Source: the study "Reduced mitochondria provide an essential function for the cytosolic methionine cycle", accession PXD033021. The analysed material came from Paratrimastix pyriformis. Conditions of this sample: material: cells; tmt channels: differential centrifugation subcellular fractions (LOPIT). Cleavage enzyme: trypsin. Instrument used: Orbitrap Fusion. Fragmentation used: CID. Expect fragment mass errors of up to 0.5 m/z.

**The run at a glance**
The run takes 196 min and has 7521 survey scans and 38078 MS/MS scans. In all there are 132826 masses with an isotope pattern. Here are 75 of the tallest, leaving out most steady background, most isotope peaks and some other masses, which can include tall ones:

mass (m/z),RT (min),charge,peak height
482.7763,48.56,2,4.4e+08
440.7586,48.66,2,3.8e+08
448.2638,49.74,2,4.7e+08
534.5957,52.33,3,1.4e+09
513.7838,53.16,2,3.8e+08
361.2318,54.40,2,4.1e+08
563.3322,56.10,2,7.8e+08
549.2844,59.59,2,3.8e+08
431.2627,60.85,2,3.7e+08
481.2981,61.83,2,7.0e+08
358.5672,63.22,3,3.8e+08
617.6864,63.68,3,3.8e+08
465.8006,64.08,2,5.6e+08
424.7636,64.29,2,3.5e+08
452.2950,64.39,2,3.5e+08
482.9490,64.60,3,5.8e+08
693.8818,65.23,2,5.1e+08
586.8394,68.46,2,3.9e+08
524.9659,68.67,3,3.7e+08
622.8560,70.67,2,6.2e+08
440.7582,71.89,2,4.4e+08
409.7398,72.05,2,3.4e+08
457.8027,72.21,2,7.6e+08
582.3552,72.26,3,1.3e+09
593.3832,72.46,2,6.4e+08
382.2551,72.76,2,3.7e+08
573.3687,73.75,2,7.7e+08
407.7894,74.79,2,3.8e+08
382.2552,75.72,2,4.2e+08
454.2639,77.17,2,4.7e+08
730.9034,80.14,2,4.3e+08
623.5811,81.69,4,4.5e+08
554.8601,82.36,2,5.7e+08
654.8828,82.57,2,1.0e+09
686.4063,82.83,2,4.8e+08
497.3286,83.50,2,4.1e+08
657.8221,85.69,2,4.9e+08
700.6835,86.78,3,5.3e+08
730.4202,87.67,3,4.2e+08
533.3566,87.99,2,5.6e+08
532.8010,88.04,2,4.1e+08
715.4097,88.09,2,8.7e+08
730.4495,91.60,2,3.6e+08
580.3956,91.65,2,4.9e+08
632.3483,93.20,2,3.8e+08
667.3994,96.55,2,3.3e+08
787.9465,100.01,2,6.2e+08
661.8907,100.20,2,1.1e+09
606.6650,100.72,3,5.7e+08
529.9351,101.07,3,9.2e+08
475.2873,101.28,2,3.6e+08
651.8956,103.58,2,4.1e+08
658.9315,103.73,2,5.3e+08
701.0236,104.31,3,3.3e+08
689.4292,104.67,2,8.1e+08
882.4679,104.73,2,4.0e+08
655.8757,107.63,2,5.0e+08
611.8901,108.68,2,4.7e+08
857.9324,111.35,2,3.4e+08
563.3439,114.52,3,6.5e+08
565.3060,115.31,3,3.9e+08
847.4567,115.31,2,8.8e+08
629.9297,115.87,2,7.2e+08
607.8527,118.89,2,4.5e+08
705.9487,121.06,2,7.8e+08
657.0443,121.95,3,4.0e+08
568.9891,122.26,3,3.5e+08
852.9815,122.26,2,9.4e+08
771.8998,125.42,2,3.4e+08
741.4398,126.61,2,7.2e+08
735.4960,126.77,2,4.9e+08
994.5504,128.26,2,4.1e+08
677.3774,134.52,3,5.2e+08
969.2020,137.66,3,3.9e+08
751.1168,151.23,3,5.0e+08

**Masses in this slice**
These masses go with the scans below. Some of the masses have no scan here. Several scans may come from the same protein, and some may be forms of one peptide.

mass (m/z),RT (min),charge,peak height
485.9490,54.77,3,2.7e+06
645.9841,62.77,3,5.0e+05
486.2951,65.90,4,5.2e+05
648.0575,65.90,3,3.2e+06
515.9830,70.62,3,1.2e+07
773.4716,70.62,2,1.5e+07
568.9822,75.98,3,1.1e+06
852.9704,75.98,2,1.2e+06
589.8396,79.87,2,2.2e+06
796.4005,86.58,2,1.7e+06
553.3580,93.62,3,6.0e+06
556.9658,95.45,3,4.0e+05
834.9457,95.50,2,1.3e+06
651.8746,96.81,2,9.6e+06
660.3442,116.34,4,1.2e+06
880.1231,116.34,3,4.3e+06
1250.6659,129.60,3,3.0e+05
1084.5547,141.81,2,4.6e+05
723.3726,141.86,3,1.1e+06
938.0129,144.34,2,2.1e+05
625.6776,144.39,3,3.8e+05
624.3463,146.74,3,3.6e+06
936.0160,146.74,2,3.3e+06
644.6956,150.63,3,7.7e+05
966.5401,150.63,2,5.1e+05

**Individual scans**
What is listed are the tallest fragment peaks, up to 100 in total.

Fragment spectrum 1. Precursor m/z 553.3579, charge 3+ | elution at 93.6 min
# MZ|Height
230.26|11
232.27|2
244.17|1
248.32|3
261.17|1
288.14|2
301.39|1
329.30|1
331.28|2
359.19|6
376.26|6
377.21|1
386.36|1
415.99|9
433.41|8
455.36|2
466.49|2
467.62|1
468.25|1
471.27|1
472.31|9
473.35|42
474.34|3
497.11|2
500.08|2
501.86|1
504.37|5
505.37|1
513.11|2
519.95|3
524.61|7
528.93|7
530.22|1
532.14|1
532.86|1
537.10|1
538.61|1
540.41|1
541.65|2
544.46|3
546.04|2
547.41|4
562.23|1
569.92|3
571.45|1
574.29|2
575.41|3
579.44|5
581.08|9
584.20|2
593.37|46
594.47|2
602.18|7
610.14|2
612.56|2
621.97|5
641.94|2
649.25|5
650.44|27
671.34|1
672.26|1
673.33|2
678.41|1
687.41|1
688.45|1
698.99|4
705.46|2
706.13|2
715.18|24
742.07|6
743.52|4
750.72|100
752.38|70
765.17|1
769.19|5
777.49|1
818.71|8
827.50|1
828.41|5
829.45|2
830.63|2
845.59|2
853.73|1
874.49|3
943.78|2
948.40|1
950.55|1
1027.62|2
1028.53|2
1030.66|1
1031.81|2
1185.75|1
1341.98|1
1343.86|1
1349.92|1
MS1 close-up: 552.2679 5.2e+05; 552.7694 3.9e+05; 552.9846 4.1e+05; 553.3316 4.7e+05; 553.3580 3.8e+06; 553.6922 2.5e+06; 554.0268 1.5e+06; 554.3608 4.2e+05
What it could be: {"[+229.1629]-EGWILK[+229.1629]PK[+229.1629]": "firm"}
Source protein: Uncharacterized protein (PAPYR_3663, A0ABQ8USD3)
Explained peaks:
331.28,a1
376.26,y1
377.21,y1 M+1
415.99,b2 or y3 2+
472.31,y4 2+
473.35,y2
474.34,y2 M+1
528.93,y5 2+
547.41,prec-H2O 3+
574.29,a3
593.37,b6 2+
602.18,b3
621.97,y6 2+
650.44,y7 2+
715.18,b4
828.41,b5
829.45,b5 M+1
943.78,y4

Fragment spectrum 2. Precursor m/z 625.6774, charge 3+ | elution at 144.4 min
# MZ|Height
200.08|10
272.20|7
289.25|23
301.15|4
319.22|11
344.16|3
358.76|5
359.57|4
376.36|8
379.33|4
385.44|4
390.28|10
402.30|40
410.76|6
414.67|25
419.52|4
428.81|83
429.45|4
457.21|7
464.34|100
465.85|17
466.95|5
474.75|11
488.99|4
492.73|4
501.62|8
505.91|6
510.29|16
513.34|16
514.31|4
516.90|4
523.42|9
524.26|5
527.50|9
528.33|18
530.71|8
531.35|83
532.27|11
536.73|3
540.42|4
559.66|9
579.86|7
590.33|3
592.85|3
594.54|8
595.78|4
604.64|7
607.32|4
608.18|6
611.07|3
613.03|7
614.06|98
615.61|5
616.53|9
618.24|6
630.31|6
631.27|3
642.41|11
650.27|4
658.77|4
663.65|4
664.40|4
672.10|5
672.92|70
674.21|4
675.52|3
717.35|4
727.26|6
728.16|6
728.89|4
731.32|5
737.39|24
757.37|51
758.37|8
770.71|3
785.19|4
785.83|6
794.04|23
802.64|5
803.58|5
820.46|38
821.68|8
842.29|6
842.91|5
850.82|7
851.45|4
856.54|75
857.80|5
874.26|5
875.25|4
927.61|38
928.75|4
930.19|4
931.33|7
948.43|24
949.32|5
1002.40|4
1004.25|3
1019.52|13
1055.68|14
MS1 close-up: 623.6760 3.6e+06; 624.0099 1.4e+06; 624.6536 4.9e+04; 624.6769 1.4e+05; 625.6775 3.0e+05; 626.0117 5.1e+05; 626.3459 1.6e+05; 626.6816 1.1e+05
What it could be: {"[+229.1629]-LAVEDVAQW[+3.9949]VELNR": "good"}
Source protein: protein disulfide-isomerase (PAPYR_2003, A0ABQ8UVN5)
Explained peaks:
272.20,y2-NH3
289.25,y2
402.30,y3
428.81,b6 2+
464.34,b7 2+
465.85,y7-H2O 2+
474.75,y7 2+
510.29,y8 2+
513.34,b3 or y4-H2O
528.33,b8 2+
531.35,y4
532.27,y4 M+1
559.66,y9 2+
630.31,y5
642.41,b4
672.92,b10 2+
737.39,b11 2+
757.37,b5
758.37,b5 M+1
794.04,b12 2+
820.46,y6
856.54,b6
927.61,b7
928.75,b7 M+1
948.43,y7
949.32,y7 M+1
1019.52,y8
1055.68,b8

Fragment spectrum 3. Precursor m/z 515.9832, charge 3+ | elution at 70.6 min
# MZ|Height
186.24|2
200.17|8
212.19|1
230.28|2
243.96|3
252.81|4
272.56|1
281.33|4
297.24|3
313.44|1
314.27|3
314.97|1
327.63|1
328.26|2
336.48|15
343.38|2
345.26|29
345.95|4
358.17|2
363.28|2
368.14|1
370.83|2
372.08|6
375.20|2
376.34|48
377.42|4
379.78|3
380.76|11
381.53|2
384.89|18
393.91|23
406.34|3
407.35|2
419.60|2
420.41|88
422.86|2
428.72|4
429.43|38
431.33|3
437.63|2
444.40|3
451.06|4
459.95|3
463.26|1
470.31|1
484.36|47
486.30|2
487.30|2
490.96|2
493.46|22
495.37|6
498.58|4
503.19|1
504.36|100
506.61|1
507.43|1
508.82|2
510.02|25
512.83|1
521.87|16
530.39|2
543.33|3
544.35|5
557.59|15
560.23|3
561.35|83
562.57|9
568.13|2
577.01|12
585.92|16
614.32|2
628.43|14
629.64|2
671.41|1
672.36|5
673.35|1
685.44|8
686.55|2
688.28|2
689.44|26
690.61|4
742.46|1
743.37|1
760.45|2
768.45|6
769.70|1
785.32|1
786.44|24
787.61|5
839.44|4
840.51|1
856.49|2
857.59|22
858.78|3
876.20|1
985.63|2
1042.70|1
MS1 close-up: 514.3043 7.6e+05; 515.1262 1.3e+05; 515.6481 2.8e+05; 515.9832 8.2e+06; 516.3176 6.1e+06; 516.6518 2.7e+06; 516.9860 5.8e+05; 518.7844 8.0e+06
What it could be: {"[+229.1629]-TIIAGTAQGQK[+229.1629]": "firm"}
Source protein: protein disulfide-isomerase (PAPYR_2003, A0ABQ8UVN5)
Explained peaks:
345.26,y4 2+
376.34,y1
377.42,y1 M+1
380.76,y5 2+
384.89,b6-H2O 2+
393.91,b6 2+
420.41,b7-H2O 2+
429.43,b7 2+
431.33,y6 2+
444.40,b2
459.95,y7 2+
484.36,b8-H2O 2+
493.46,b8 2+
495.37,y8 2+
504.36,y2
510.02,prec-H2O 3+
521.87,b9 2+
544.35,y3-NH3
561.35,y3
577.01,b10-H2O 2+
585.92,b10 2+
628.43,b4
685.44,b5
686.55,b5 M+1
689.44,y4
690.61,y4 M+1
786.44,b6
787.61,b6 M+1
857.59,b7
858.78,b7 M+1
985.63,b8

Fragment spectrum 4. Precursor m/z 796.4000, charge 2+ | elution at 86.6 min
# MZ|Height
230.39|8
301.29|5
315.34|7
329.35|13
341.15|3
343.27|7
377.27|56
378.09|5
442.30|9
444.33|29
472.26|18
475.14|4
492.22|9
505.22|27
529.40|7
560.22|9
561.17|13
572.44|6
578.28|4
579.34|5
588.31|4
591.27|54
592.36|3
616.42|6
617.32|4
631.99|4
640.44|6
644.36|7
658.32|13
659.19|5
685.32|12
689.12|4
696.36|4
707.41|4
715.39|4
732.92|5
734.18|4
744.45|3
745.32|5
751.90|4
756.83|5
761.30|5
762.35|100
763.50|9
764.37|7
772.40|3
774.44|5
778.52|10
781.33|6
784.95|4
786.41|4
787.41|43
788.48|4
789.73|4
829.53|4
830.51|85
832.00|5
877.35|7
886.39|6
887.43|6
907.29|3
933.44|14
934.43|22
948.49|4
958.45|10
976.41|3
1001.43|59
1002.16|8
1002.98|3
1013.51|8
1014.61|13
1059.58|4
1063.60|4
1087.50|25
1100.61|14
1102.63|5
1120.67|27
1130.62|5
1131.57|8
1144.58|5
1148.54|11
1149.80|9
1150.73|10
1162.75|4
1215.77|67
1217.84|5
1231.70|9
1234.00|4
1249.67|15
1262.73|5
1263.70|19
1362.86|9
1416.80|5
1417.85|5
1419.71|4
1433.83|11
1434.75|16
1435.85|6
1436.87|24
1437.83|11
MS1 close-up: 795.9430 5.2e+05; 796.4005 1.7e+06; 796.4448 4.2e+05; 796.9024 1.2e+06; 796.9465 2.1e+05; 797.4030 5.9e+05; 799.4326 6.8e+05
What it could be: {"[+229.1629]-LEGSVDGAEGSWR": "firm"}
Source protein: a variant or close relative of E3 ubiquitin-protein ligase HECTD1 (PAPYR_4503, A0ABQ8ULW6)
Explained peaks:
315.34,a1
343.27,b1
444.33,a2
472.26,b2
505.22,y4
529.40,b3
588.31,a4
715.39,b5
745.32,y7-NH3
762.35,y7
763.50,y7 M+1
787.41,prec-H2O 2+
830.51,b6
877.35,y8
887.43,b7
958.45,b8 or y9-H2O
976.41,y9
1059.58,a9
1063.60,y10
1087.50,b9
1120.67,y11
1144.58,b10
1231.70,b11
1249.67,y12

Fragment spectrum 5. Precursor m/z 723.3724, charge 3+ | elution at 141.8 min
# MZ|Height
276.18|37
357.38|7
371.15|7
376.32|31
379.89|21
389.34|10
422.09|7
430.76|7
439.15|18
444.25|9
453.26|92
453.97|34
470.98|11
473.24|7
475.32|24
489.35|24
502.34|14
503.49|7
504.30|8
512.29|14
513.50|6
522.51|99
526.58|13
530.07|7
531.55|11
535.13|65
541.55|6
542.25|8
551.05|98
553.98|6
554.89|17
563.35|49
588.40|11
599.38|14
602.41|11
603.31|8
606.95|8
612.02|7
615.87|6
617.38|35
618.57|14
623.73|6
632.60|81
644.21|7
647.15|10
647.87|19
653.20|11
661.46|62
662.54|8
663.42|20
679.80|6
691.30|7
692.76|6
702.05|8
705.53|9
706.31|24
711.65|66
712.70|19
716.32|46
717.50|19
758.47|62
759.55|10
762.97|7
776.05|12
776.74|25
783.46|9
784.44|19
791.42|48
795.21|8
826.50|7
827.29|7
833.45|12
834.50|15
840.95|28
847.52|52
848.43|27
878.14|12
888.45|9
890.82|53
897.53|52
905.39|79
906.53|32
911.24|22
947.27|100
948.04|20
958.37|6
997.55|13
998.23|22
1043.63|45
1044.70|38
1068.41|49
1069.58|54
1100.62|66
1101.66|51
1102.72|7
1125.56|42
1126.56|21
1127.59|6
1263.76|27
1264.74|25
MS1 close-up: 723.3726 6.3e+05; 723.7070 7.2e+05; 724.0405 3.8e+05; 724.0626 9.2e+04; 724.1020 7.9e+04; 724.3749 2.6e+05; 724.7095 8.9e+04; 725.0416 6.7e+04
What it could be: {"[+229.1629]-EGGGNNFYGPVMVDLLTR": "firm"}
Source protein: Glutathione synthetase (PAPYR_1875, A0ABQ8URH2)
Explained peaks:
276.18,y2
379.89,b6 2+
389.34,y3
473.24,b3
502.34,y4
512.29,b4-H2O
522.51,y9 2+
551.05,y10 2+
563.35,b9 2+
599.38,y5-H2O
612.02,b10 2+
617.38,y5
618.57,y5 M+1
632.60,y11 2+
644.21,b5
661.46,b11 2+
706.31,y12 2+
716.32,y6
717.50,y6 M+1
758.47,b6
759.55,b6 M+1
762.97,y13 2+
847.52,y7
888.45,b7-NH3
890.82,b15 2+
905.39,b7 or y17 2+
947.27,b16 2+
997.55,b17 2+
1043.63,y9
1068.41,b8
1100.62,y10
1101.66,y10 M+1
1125.56,b9
1126.56,b9 M+1
1263.76,y11
1264.74,y11 M+1

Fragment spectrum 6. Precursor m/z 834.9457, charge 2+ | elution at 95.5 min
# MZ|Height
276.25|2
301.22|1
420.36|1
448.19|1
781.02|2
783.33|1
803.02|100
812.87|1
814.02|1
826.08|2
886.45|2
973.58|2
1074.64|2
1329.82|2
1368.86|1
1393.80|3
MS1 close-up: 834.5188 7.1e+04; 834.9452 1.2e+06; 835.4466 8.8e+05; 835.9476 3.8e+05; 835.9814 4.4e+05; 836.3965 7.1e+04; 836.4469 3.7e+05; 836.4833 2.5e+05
What it could be: {"[+229.1629]-AFM[+15.9949]TSPVTAIETR": "good"}
Source protein: protein disulfide-isomerase (PAPYR_2003, A0ABQ8UVN5)
Explained peaks:
276.25,y2
301.22,b1
420.36,a2
1393.80,b11

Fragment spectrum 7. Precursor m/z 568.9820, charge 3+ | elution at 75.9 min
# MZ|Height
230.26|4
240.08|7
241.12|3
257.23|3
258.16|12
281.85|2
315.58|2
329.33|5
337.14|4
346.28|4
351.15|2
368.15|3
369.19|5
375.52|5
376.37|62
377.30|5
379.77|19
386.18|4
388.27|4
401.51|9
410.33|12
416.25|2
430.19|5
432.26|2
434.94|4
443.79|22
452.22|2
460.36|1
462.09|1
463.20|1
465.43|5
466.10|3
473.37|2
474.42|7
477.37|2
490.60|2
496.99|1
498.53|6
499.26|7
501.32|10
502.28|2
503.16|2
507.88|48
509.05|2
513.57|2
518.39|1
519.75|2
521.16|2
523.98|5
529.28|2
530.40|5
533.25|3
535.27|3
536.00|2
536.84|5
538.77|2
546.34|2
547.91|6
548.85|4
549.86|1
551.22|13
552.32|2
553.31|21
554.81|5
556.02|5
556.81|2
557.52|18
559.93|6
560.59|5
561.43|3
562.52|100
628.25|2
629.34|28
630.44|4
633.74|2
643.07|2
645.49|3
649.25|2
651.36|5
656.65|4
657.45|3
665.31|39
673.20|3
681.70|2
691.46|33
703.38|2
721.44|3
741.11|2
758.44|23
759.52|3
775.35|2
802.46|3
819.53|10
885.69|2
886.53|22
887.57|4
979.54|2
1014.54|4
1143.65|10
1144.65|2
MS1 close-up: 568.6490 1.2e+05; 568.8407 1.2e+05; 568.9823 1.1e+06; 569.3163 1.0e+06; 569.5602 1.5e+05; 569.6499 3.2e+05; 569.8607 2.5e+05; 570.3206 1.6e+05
What it could be: {"[+229.1629]-VTAQEQQEWK[+229.1629]": "firm"}
Source protein: SNW/SKI-interacting protein A (PAPYR_106, A0ABQ8UUV9)
Explained peaks:
329.33,b1
376.37,y1
377.30,y1 M+1
379.77,b5 2+
410.33,y4 2+
443.79,b6 2+
474.42,y5 2+
501.32,b3
502.28,b3 M+1
507.88,b7 2+
562.52,y2
629.34,b4 or y8-H2O 2+
665.31,b9 2+
691.46,y3
758.44,b5
759.52,b5 M+1
802.46,y4-NH3
819.53,y4
886.53,b6
887.57,b6 M+1
1014.54,b7
1143.65,b8
1144.65,b8 M+1

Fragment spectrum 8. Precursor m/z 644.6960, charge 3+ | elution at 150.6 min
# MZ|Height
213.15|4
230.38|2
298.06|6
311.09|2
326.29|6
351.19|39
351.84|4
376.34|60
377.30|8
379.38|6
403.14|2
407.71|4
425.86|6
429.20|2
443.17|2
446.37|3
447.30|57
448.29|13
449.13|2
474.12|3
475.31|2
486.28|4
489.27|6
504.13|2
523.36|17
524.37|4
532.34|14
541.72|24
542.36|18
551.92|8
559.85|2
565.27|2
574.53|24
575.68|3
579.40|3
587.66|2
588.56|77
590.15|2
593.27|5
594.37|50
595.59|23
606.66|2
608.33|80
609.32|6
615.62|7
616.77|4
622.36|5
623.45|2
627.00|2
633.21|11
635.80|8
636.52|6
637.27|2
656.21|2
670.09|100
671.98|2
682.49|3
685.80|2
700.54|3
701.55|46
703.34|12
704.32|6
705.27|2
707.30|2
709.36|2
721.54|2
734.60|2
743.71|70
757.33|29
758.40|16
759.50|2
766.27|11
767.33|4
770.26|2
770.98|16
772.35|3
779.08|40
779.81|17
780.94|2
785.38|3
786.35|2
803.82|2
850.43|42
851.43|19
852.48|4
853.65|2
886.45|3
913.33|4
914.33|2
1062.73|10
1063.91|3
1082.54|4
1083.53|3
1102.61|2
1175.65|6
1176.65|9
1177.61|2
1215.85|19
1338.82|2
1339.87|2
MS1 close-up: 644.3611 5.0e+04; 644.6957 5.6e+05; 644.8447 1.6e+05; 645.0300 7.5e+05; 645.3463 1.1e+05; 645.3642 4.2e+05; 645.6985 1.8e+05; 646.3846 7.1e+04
What it could be: {"[+229.1629]-MAGTLFPDIYFAK[+229.1629]": "firm"}
Source protein: protein disulfide-isomerase (PAPYR_2003, A0ABQ8UVN5)
Explained peaks:
376.34,y1
377.30,y1 M+1
425.86,b6 2+
447.30,y2
448.29,y2 M+1
489.27,b3
541.72,y7 2+
588.56,b9 2+
590.15,b4
594.37,y3
670.09,b10 2+
671.98,y9 2+
703.34,b5
704.32,b5 M+1
743.71,b11 2+
757.33,y4
758.40,y4 M+1
779.08,b12 2+
850.43,b6
851.43,b6 M+1
1082.54,y7
1083.53,y7 M+1
1175.65,b9
1338.82,b10
1339.87,b10 M+1

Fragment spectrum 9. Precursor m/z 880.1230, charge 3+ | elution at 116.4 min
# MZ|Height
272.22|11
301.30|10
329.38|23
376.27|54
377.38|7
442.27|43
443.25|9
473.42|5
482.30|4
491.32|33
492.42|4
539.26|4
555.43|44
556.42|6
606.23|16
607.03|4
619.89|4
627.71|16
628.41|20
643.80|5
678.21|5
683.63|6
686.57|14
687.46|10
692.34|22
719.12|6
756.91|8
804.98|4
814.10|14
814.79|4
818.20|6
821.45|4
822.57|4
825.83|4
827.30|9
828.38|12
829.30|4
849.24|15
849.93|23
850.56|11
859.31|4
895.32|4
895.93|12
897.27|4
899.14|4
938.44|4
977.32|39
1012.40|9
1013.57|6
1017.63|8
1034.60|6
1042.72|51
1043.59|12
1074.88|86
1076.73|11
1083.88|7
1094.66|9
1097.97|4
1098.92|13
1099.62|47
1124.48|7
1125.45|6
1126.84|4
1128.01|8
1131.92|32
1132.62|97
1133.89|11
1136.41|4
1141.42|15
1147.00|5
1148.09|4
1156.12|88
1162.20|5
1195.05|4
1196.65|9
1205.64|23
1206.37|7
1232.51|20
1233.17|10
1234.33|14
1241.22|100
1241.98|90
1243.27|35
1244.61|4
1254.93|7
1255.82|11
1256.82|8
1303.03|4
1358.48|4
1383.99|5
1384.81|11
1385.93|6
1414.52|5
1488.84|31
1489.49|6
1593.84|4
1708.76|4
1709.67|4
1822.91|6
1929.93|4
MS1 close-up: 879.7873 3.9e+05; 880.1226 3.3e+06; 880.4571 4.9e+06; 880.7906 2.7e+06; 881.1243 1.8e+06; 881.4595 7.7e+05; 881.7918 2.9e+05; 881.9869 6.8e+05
What it could be: {"[+229.1629]-VLLMYYNEEC[+57.0215]MK[+229.1629]DDK[+229.1629]": "firm"}
Source protein: protein disulfide-isomerase (PAPYR_2003, A0ABQ8UVN5)
Explained peaks:
301.30,a1
329.38,b1
376.27,y1
377.38,y1 M+1
442.27,b2
443.25,b2 M+1
482.30,y4 2+
491.32,y2
492.42,y2 M+1
555.43,b3
556.42,b3 M+1
606.23,y3
628.41,b8 2+
686.57,b4
692.34,y7 2+
756.91,y8 2+
804.98,y9-H2O 2+
814.10,y9 2+
895.93,y10 2+
977.32,y11 2+
1012.40,b6
1013.57,b6 M+1
1042.72,y12 2+
1074.88,b13 2+
1076.73,y5-H2O
1094.66,y5
1098.92,y13 2+
1131.92,b14 2+
1255.82,b8
1256.82,b8 M+1
1384.81,b9
1385.93,b9 M+1

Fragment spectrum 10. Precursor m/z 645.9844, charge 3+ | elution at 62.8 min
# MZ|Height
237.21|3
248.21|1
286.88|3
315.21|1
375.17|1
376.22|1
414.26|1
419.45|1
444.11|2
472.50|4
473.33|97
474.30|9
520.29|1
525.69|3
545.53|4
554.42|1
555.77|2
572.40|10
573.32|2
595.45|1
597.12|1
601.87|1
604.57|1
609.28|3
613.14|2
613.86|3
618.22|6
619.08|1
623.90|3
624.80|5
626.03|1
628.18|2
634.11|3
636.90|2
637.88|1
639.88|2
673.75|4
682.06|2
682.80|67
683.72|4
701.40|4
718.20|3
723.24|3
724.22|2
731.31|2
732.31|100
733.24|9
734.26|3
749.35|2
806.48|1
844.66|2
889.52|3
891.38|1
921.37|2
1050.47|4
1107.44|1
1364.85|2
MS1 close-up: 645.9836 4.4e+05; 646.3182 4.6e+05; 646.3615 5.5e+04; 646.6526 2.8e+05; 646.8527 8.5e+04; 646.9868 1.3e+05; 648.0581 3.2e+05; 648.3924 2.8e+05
What it could be: {"[+229.1629]-ADEGM[+15.9949]GDEGQEVPK[+229.1629]": "firm"}
Source protein: protein disulfide-isomerase (PAPYR_2003, A0ABQ8UVN5)
Explained peaks:
237.21,y2 2+
286.88,y3 2+
473.33,y2
474.30,y2 M+1
525.69,b8 2+
572.40,y3
573.32,y3 M+1
609.28,b10-H2O 2+
618.22,b10 2+
673.75,b11-H2O 2+
682.80,b11 2+
701.40,y4
723.24,b12-H2O 2+
731.31,b5-H2O
732.31,b12 2+
749.35,b5
921.37,b7
1050.47,b8
1107.44,b9

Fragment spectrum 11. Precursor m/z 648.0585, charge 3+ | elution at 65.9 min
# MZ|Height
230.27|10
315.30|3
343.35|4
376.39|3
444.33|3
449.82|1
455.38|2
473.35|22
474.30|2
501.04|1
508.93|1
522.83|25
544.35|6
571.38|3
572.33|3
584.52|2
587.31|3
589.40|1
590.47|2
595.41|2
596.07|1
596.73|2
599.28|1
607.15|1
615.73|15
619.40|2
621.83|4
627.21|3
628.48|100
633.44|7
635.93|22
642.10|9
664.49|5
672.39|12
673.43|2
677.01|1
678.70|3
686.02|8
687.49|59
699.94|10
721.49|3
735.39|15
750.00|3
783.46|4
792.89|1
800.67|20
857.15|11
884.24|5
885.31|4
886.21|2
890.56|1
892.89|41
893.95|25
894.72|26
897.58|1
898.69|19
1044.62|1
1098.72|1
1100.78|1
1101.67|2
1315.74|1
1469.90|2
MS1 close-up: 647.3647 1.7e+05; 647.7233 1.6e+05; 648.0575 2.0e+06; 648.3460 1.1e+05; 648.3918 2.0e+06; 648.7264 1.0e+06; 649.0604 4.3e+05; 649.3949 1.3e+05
What it could be: {"[+229.1629]-LTQDK[+229.1629]PEGAAPK[+229.1629]": "firm"}
Source protein: E3 ubiquitin-protein ligase HECTD1 (PAPYR_4503, A0ABQ8ULW6)
Explained peaks:
315.30,a1
343.35,b1
376.39,y1
444.33,b2
455.38,y2-H2O
473.35,y2
474.30,y2 M+1
522.83,b5 2+
571.38,b6 2+
615.73,y4
619.40,y8-H2O 2+
628.48,y8 2+
635.93,b7 2+
642.10,prec-H2O 3+
664.49,b8 2+
672.39,y5
673.43,y5 M+1
686.02,y9 2+
687.49,b4
699.94,b9 2+
735.39,b10 2+
750.00,y10 2+
783.46,y6-H2O
800.67,y11 2+
898.69,y7
1469.90,b10

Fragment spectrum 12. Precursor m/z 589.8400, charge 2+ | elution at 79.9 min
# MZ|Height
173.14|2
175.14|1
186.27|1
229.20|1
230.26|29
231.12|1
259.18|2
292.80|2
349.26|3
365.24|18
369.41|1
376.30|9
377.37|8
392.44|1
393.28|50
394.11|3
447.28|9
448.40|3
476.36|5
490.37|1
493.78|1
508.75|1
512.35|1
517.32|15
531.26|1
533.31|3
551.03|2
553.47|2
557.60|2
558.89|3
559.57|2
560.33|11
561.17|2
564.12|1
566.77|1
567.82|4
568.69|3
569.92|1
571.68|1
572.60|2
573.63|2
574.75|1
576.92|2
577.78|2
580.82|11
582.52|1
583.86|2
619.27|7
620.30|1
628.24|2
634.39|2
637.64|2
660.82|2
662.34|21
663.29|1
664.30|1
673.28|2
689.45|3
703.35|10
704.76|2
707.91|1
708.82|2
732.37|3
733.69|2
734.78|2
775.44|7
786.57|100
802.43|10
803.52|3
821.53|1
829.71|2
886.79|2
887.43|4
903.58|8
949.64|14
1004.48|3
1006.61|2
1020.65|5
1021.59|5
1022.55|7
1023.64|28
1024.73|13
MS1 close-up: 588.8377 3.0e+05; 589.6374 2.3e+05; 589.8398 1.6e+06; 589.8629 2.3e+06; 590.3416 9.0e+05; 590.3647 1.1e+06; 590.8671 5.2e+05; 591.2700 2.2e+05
What it could be: {"[+229.1629]-FVGELQTR": "firm"}
Source protein: Serine esterase (PAPYR_11752, A0ABQ8U343)
Explained peaks:
349.26,a1
476.36,b2
517.32,y4
533.31,b3
580.82,prec-H2O 2+
628.24,y5-H2O
662.34,b4
663.29,b4 M+1
703.35,y6
775.44,b5
802.43,y7
803.52,y7 M+1
903.58,b6
1004.48,b7

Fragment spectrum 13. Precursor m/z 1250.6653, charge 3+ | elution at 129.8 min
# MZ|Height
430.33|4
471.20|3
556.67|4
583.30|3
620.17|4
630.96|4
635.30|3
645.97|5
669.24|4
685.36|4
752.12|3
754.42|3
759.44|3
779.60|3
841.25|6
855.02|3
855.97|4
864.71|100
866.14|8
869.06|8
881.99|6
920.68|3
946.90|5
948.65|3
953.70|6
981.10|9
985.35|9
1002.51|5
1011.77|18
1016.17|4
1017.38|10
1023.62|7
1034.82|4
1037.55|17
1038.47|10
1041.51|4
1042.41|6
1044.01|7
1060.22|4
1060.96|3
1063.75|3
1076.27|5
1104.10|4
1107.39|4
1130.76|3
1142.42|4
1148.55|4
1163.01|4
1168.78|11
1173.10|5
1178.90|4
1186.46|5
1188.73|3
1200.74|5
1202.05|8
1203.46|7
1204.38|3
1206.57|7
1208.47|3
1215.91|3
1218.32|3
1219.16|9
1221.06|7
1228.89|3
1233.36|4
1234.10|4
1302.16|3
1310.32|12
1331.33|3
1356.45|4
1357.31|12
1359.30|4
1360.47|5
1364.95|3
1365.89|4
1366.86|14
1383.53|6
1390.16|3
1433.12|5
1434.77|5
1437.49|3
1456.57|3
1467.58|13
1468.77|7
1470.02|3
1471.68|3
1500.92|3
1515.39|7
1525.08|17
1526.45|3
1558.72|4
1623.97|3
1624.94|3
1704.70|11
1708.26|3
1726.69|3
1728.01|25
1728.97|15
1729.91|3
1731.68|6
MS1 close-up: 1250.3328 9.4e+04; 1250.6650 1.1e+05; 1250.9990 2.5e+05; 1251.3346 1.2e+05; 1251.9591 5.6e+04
What it could be: {"[+229.1629]-STPAPGTPVPTEPTGTGMLPPPTPATLAQGPVASAPR via the M+1 peak": "good"}
Source protein: Iron-sulfur cluster assembly ATPase SufC (PAPYR_9323, A0ABQ8UCB6)
Explained peaks:
430.33,y4
754.42,y8
864.71,y18 2+
1011.77,b19 2+
1037.55,b9
1038.47,b9 M+1
1525.08,y32-H2O 2+
1728.01,y18
1728.97,y18 M+1

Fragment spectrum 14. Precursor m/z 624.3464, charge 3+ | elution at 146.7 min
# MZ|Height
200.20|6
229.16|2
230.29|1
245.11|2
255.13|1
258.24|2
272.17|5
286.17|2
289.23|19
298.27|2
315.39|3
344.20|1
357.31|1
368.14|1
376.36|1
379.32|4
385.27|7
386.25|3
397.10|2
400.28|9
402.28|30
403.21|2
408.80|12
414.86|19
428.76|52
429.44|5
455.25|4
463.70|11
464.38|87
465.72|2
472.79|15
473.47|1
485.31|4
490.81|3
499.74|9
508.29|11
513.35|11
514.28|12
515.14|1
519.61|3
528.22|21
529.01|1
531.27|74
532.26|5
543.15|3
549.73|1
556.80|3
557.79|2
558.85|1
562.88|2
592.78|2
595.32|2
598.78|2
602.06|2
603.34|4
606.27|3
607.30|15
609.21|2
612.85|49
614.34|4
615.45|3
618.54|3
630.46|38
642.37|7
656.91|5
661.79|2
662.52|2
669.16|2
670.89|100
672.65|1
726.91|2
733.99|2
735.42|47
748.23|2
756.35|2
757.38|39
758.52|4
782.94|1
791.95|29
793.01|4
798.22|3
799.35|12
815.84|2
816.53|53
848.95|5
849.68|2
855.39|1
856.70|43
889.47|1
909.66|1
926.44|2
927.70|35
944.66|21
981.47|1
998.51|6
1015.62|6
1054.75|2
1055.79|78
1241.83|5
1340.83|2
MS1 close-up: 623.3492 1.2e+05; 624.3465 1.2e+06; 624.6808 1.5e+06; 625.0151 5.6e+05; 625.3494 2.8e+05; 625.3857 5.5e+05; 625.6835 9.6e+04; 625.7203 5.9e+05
Against scan 2, the neutral mass is about 3.99 Da lighter. Recurring here: scan 2's b7, b7 2+, b8, b8 2+, y2, y3, y4 and y5. Moved by the same mass, divided by the ion's charge: scan 2's b10 2+ to 670.89, b11 2+ to 735.42, b12 2+ to 791.95, y6 to 816.53, y7 to 944.66.
What it could be: {"[+229.1629]-LAVEDVAQWVELNR": "firm"}
Source protein: protein disulfide-isomerase (PAPYR_2003, A0ABQ8UVN5)
Explained peaks:
272.17,y2-NH3
289.23,y2
315.39,a1
385.27,y3-NH3
402.28,y3
403.21,y3 M+1
408.80,y6 2+
464.38,b7 2+
472.79,y7 2+
499.74,y8-H2O 2+ or y8-NH3 2+
508.29,y8 2+
513.35,b3 or y4-H2O
514.28,y4-NH3
515.14,y4-NH3 M+1
528.22,b8 2+
531.27,y4
532.26,y4 M+1
618.54,prec-H2O 3+
630.46,y5
642.37,b4
670.89,b10 2+
735.42,b11 2+
757.38,b5
758.52,b5 M+1
791.95,b12 2+
799.35,y6-NH3
816.53,y6
848.95,b13 2+
856.70,b6
927.70,b7
944.66,y7
1015.62,y8
1055.79,b8
1241.83,b9

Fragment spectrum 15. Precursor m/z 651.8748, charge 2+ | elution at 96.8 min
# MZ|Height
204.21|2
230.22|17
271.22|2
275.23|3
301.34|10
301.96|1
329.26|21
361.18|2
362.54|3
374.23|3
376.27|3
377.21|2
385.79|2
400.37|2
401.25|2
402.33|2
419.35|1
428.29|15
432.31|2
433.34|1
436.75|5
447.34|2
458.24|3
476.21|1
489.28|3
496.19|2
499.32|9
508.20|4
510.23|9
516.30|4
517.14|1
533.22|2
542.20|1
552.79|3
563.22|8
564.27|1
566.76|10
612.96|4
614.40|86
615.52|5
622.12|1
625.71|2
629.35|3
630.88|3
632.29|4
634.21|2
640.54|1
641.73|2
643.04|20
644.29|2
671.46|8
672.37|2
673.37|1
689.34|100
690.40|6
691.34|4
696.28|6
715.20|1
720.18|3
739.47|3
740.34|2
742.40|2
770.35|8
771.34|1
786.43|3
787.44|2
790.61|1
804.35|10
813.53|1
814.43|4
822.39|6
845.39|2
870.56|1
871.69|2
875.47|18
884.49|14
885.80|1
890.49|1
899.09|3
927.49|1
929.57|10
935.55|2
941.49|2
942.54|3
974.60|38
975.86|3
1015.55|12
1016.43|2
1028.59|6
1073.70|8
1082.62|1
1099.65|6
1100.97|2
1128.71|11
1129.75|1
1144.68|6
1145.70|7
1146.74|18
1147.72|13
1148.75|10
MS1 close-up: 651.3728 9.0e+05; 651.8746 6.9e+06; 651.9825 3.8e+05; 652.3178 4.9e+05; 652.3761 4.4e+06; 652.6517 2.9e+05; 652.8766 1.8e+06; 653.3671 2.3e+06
What it could be: {"[+229.1629]-VVADGVNMLR": "firm"}
Source protein: Iron-sulfur cluster assembly ATPase SufC (PAPYR_9323, A0ABQ8UCB6)
Explained peaks:
271.22,y2-NH3
301.34,a1
329.26,b1
400.37,a2
428.29,b2
499.32,b3
516.30,y4-NH3
517.14,y4-NH3 M+1
533.22,y4
614.40,b4
615.52,b4 M+1
632.29,y5
643.04,prec-H2O 2+
671.46,b5
689.34,y6
690.40,y6 M+1
770.35,b6
771.34,b6 M+1
786.43,y7-H2O
804.35,y7
875.47,y8
884.49,b7
974.60,y9
1015.55,b8
1016.43,b8 M+1
1128.71,b9
1129.75,b9 M+1

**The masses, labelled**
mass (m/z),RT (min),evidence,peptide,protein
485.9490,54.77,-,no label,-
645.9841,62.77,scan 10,[+229.1629]-ADEGM[+15.9949]GDEGQEVPK[+229.1629],protein disulfide-isomerase (A0ABQ8UVN5)
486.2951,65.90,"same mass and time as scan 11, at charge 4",[+229.1629]-LTQDK[+229.1629]PEGAAPK[+229.1629],E3 ubiquitin-protein ligase HECTD1 (A0ABQ8ULW6)
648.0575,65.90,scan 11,[+229.1629]-LTQDK[+229.1629]PEGAAPK[+229.1629],E3 ubiquitin-protein ligase HECTD1 (A0ABQ8ULW6)
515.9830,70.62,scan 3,[+229.1629]-TIIAGTAQGQK[+229.1629],protein disulfide-isomerase (A0ABQ8UVN5)
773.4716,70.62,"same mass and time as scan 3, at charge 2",[+229.1629]-TIIAGTAQGQK[+229.1629],protein disulfide-isomerase (A0ABQ8UVN5)
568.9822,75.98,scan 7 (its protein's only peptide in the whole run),[+229.1629]-VTAQEQQEWK[+229.1629],SNW/SKI-interacting protein A (A0ABQ8UUV9) (rests on one peptide)
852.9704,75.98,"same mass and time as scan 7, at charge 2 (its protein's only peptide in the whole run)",[+229.1629]-VTAQEQQEWK[+229.1629],SNW/SKI-interacting protein A (A0ABQ8UUV9) (rests on one peptide)
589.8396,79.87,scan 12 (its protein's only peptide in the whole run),[+229.1629]-FVGELQTR,Serine esterase (A0ABQ8U343) (rests on one peptide)
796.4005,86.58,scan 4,[+229.1629]-LEGSVDGAEGSWR,a variant or close relative of E3 ubiquitin-protein ligase HECTD1 (A0ABQ8ULW6)
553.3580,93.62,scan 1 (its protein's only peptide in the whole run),[+229.1629]-EGWILK[+229.1629]PK[+229.1629],Uncharacterized protein (A0ABQ8USD3) (rests on one peptide)
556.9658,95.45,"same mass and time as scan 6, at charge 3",[+229.1629]-AFM[+15.9949]TSPVTAIETR,protein disulfide-isomerase (A0ABQ8UVN5)
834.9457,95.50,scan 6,[+229.1629]-AFM[+15.9949]TSPVTAIETR,protein disulfide-isomerase (A0ABQ8UVN5)
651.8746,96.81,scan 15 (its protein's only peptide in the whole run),[+229.1629]-VVADGVNMLR,Iron-sulfur cluster assembly ATPase SufC (A0ABQ8UCB6) (rests on one peptide)
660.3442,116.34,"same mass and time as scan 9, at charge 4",[+229.1629]-VLLMYYNEEC[+57.0215]MK[+229.1629]DDK[+229.1629],protein disulfide-isomerase (A0ABQ8UVN5)
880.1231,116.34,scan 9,[+229.1629]-VLLMYYNEEC[+57.0215]MK[+229.1629]DDK[+229.1629],protein disulfide-isomerase (A0ABQ8UVN5)
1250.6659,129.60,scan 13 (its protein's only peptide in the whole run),[+229.1629]-STPAPGTPVPTEPTGTGMLPPPTPATLAQGPVASAPR via the M+1 peak,Iron-sulfur cluster assembly ATPase SufC (A0ABQ8UCB6) (rests on one peptide)
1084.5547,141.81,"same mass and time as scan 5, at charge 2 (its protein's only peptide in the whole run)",[+229.1629]-EGGGNNFYGPVMVDLLTR,Glutathione synthetase (A0ABQ8URH2) (rests on one peptide)
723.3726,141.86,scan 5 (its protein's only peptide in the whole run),[+229.1629]-EGGGNNFYGPVMVDLLTR,Glutathione synthetase (A0ABQ8URH2) (rests on one peptide)
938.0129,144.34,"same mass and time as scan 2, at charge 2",[+229.1629]-LAVEDVAQW[+3.9949]VELNR,protein disulfide-isomerase (A0ABQ8UVN5)
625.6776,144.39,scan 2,[+229.1629]-LAVEDVAQW[+3.9949]VELNR,protein disulfide-isomerase (A0ABQ8UVN5)
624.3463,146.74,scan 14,[+229.1629]-LAVEDVAQWVELNR,protein disulfide-isomerase (A0ABQ8UVN5)
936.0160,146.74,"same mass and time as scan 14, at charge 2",[+229.1629]-LAVEDVAQWVELNR,protein disulfide-isomerase (A0ABQ8UVN5)
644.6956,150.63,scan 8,[+229.1629]-MAGTLFPDIYFAK[+229.1629],protein disulfide-isomerase (A0ABQ8UVN5)
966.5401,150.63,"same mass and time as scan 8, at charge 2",[+229.1629]-MAGTLFPDIYFAK[+229.1629],protein disulfide-isomerase (A0ABQ8UVN5)

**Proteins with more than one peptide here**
- Scans 2, 3, 6, 8, 9, 10 and 14: 6 peptides of protein disulfide-isomerase (PAPYR_2003, A0ABQ8UVN5). These scans cover residues 21-34, 58-72, 85-97, 148-160, 214-227 and 351-361 of its 505 residues.
- Scans 4 and 11: 2 peptides of E3 ubiquitin-protein ligase HECTD1 (PAPYR_4503, A0ABQ8ULW6) or of its close relatives.
- Scans 13 and 15: 2 peptides of Iron-sulfur cluster assembly ATPase SufC (PAPYR_9323, A0ABQ8UCB6). These scans cover residues 192-201 and 258-294 of its 295 residues.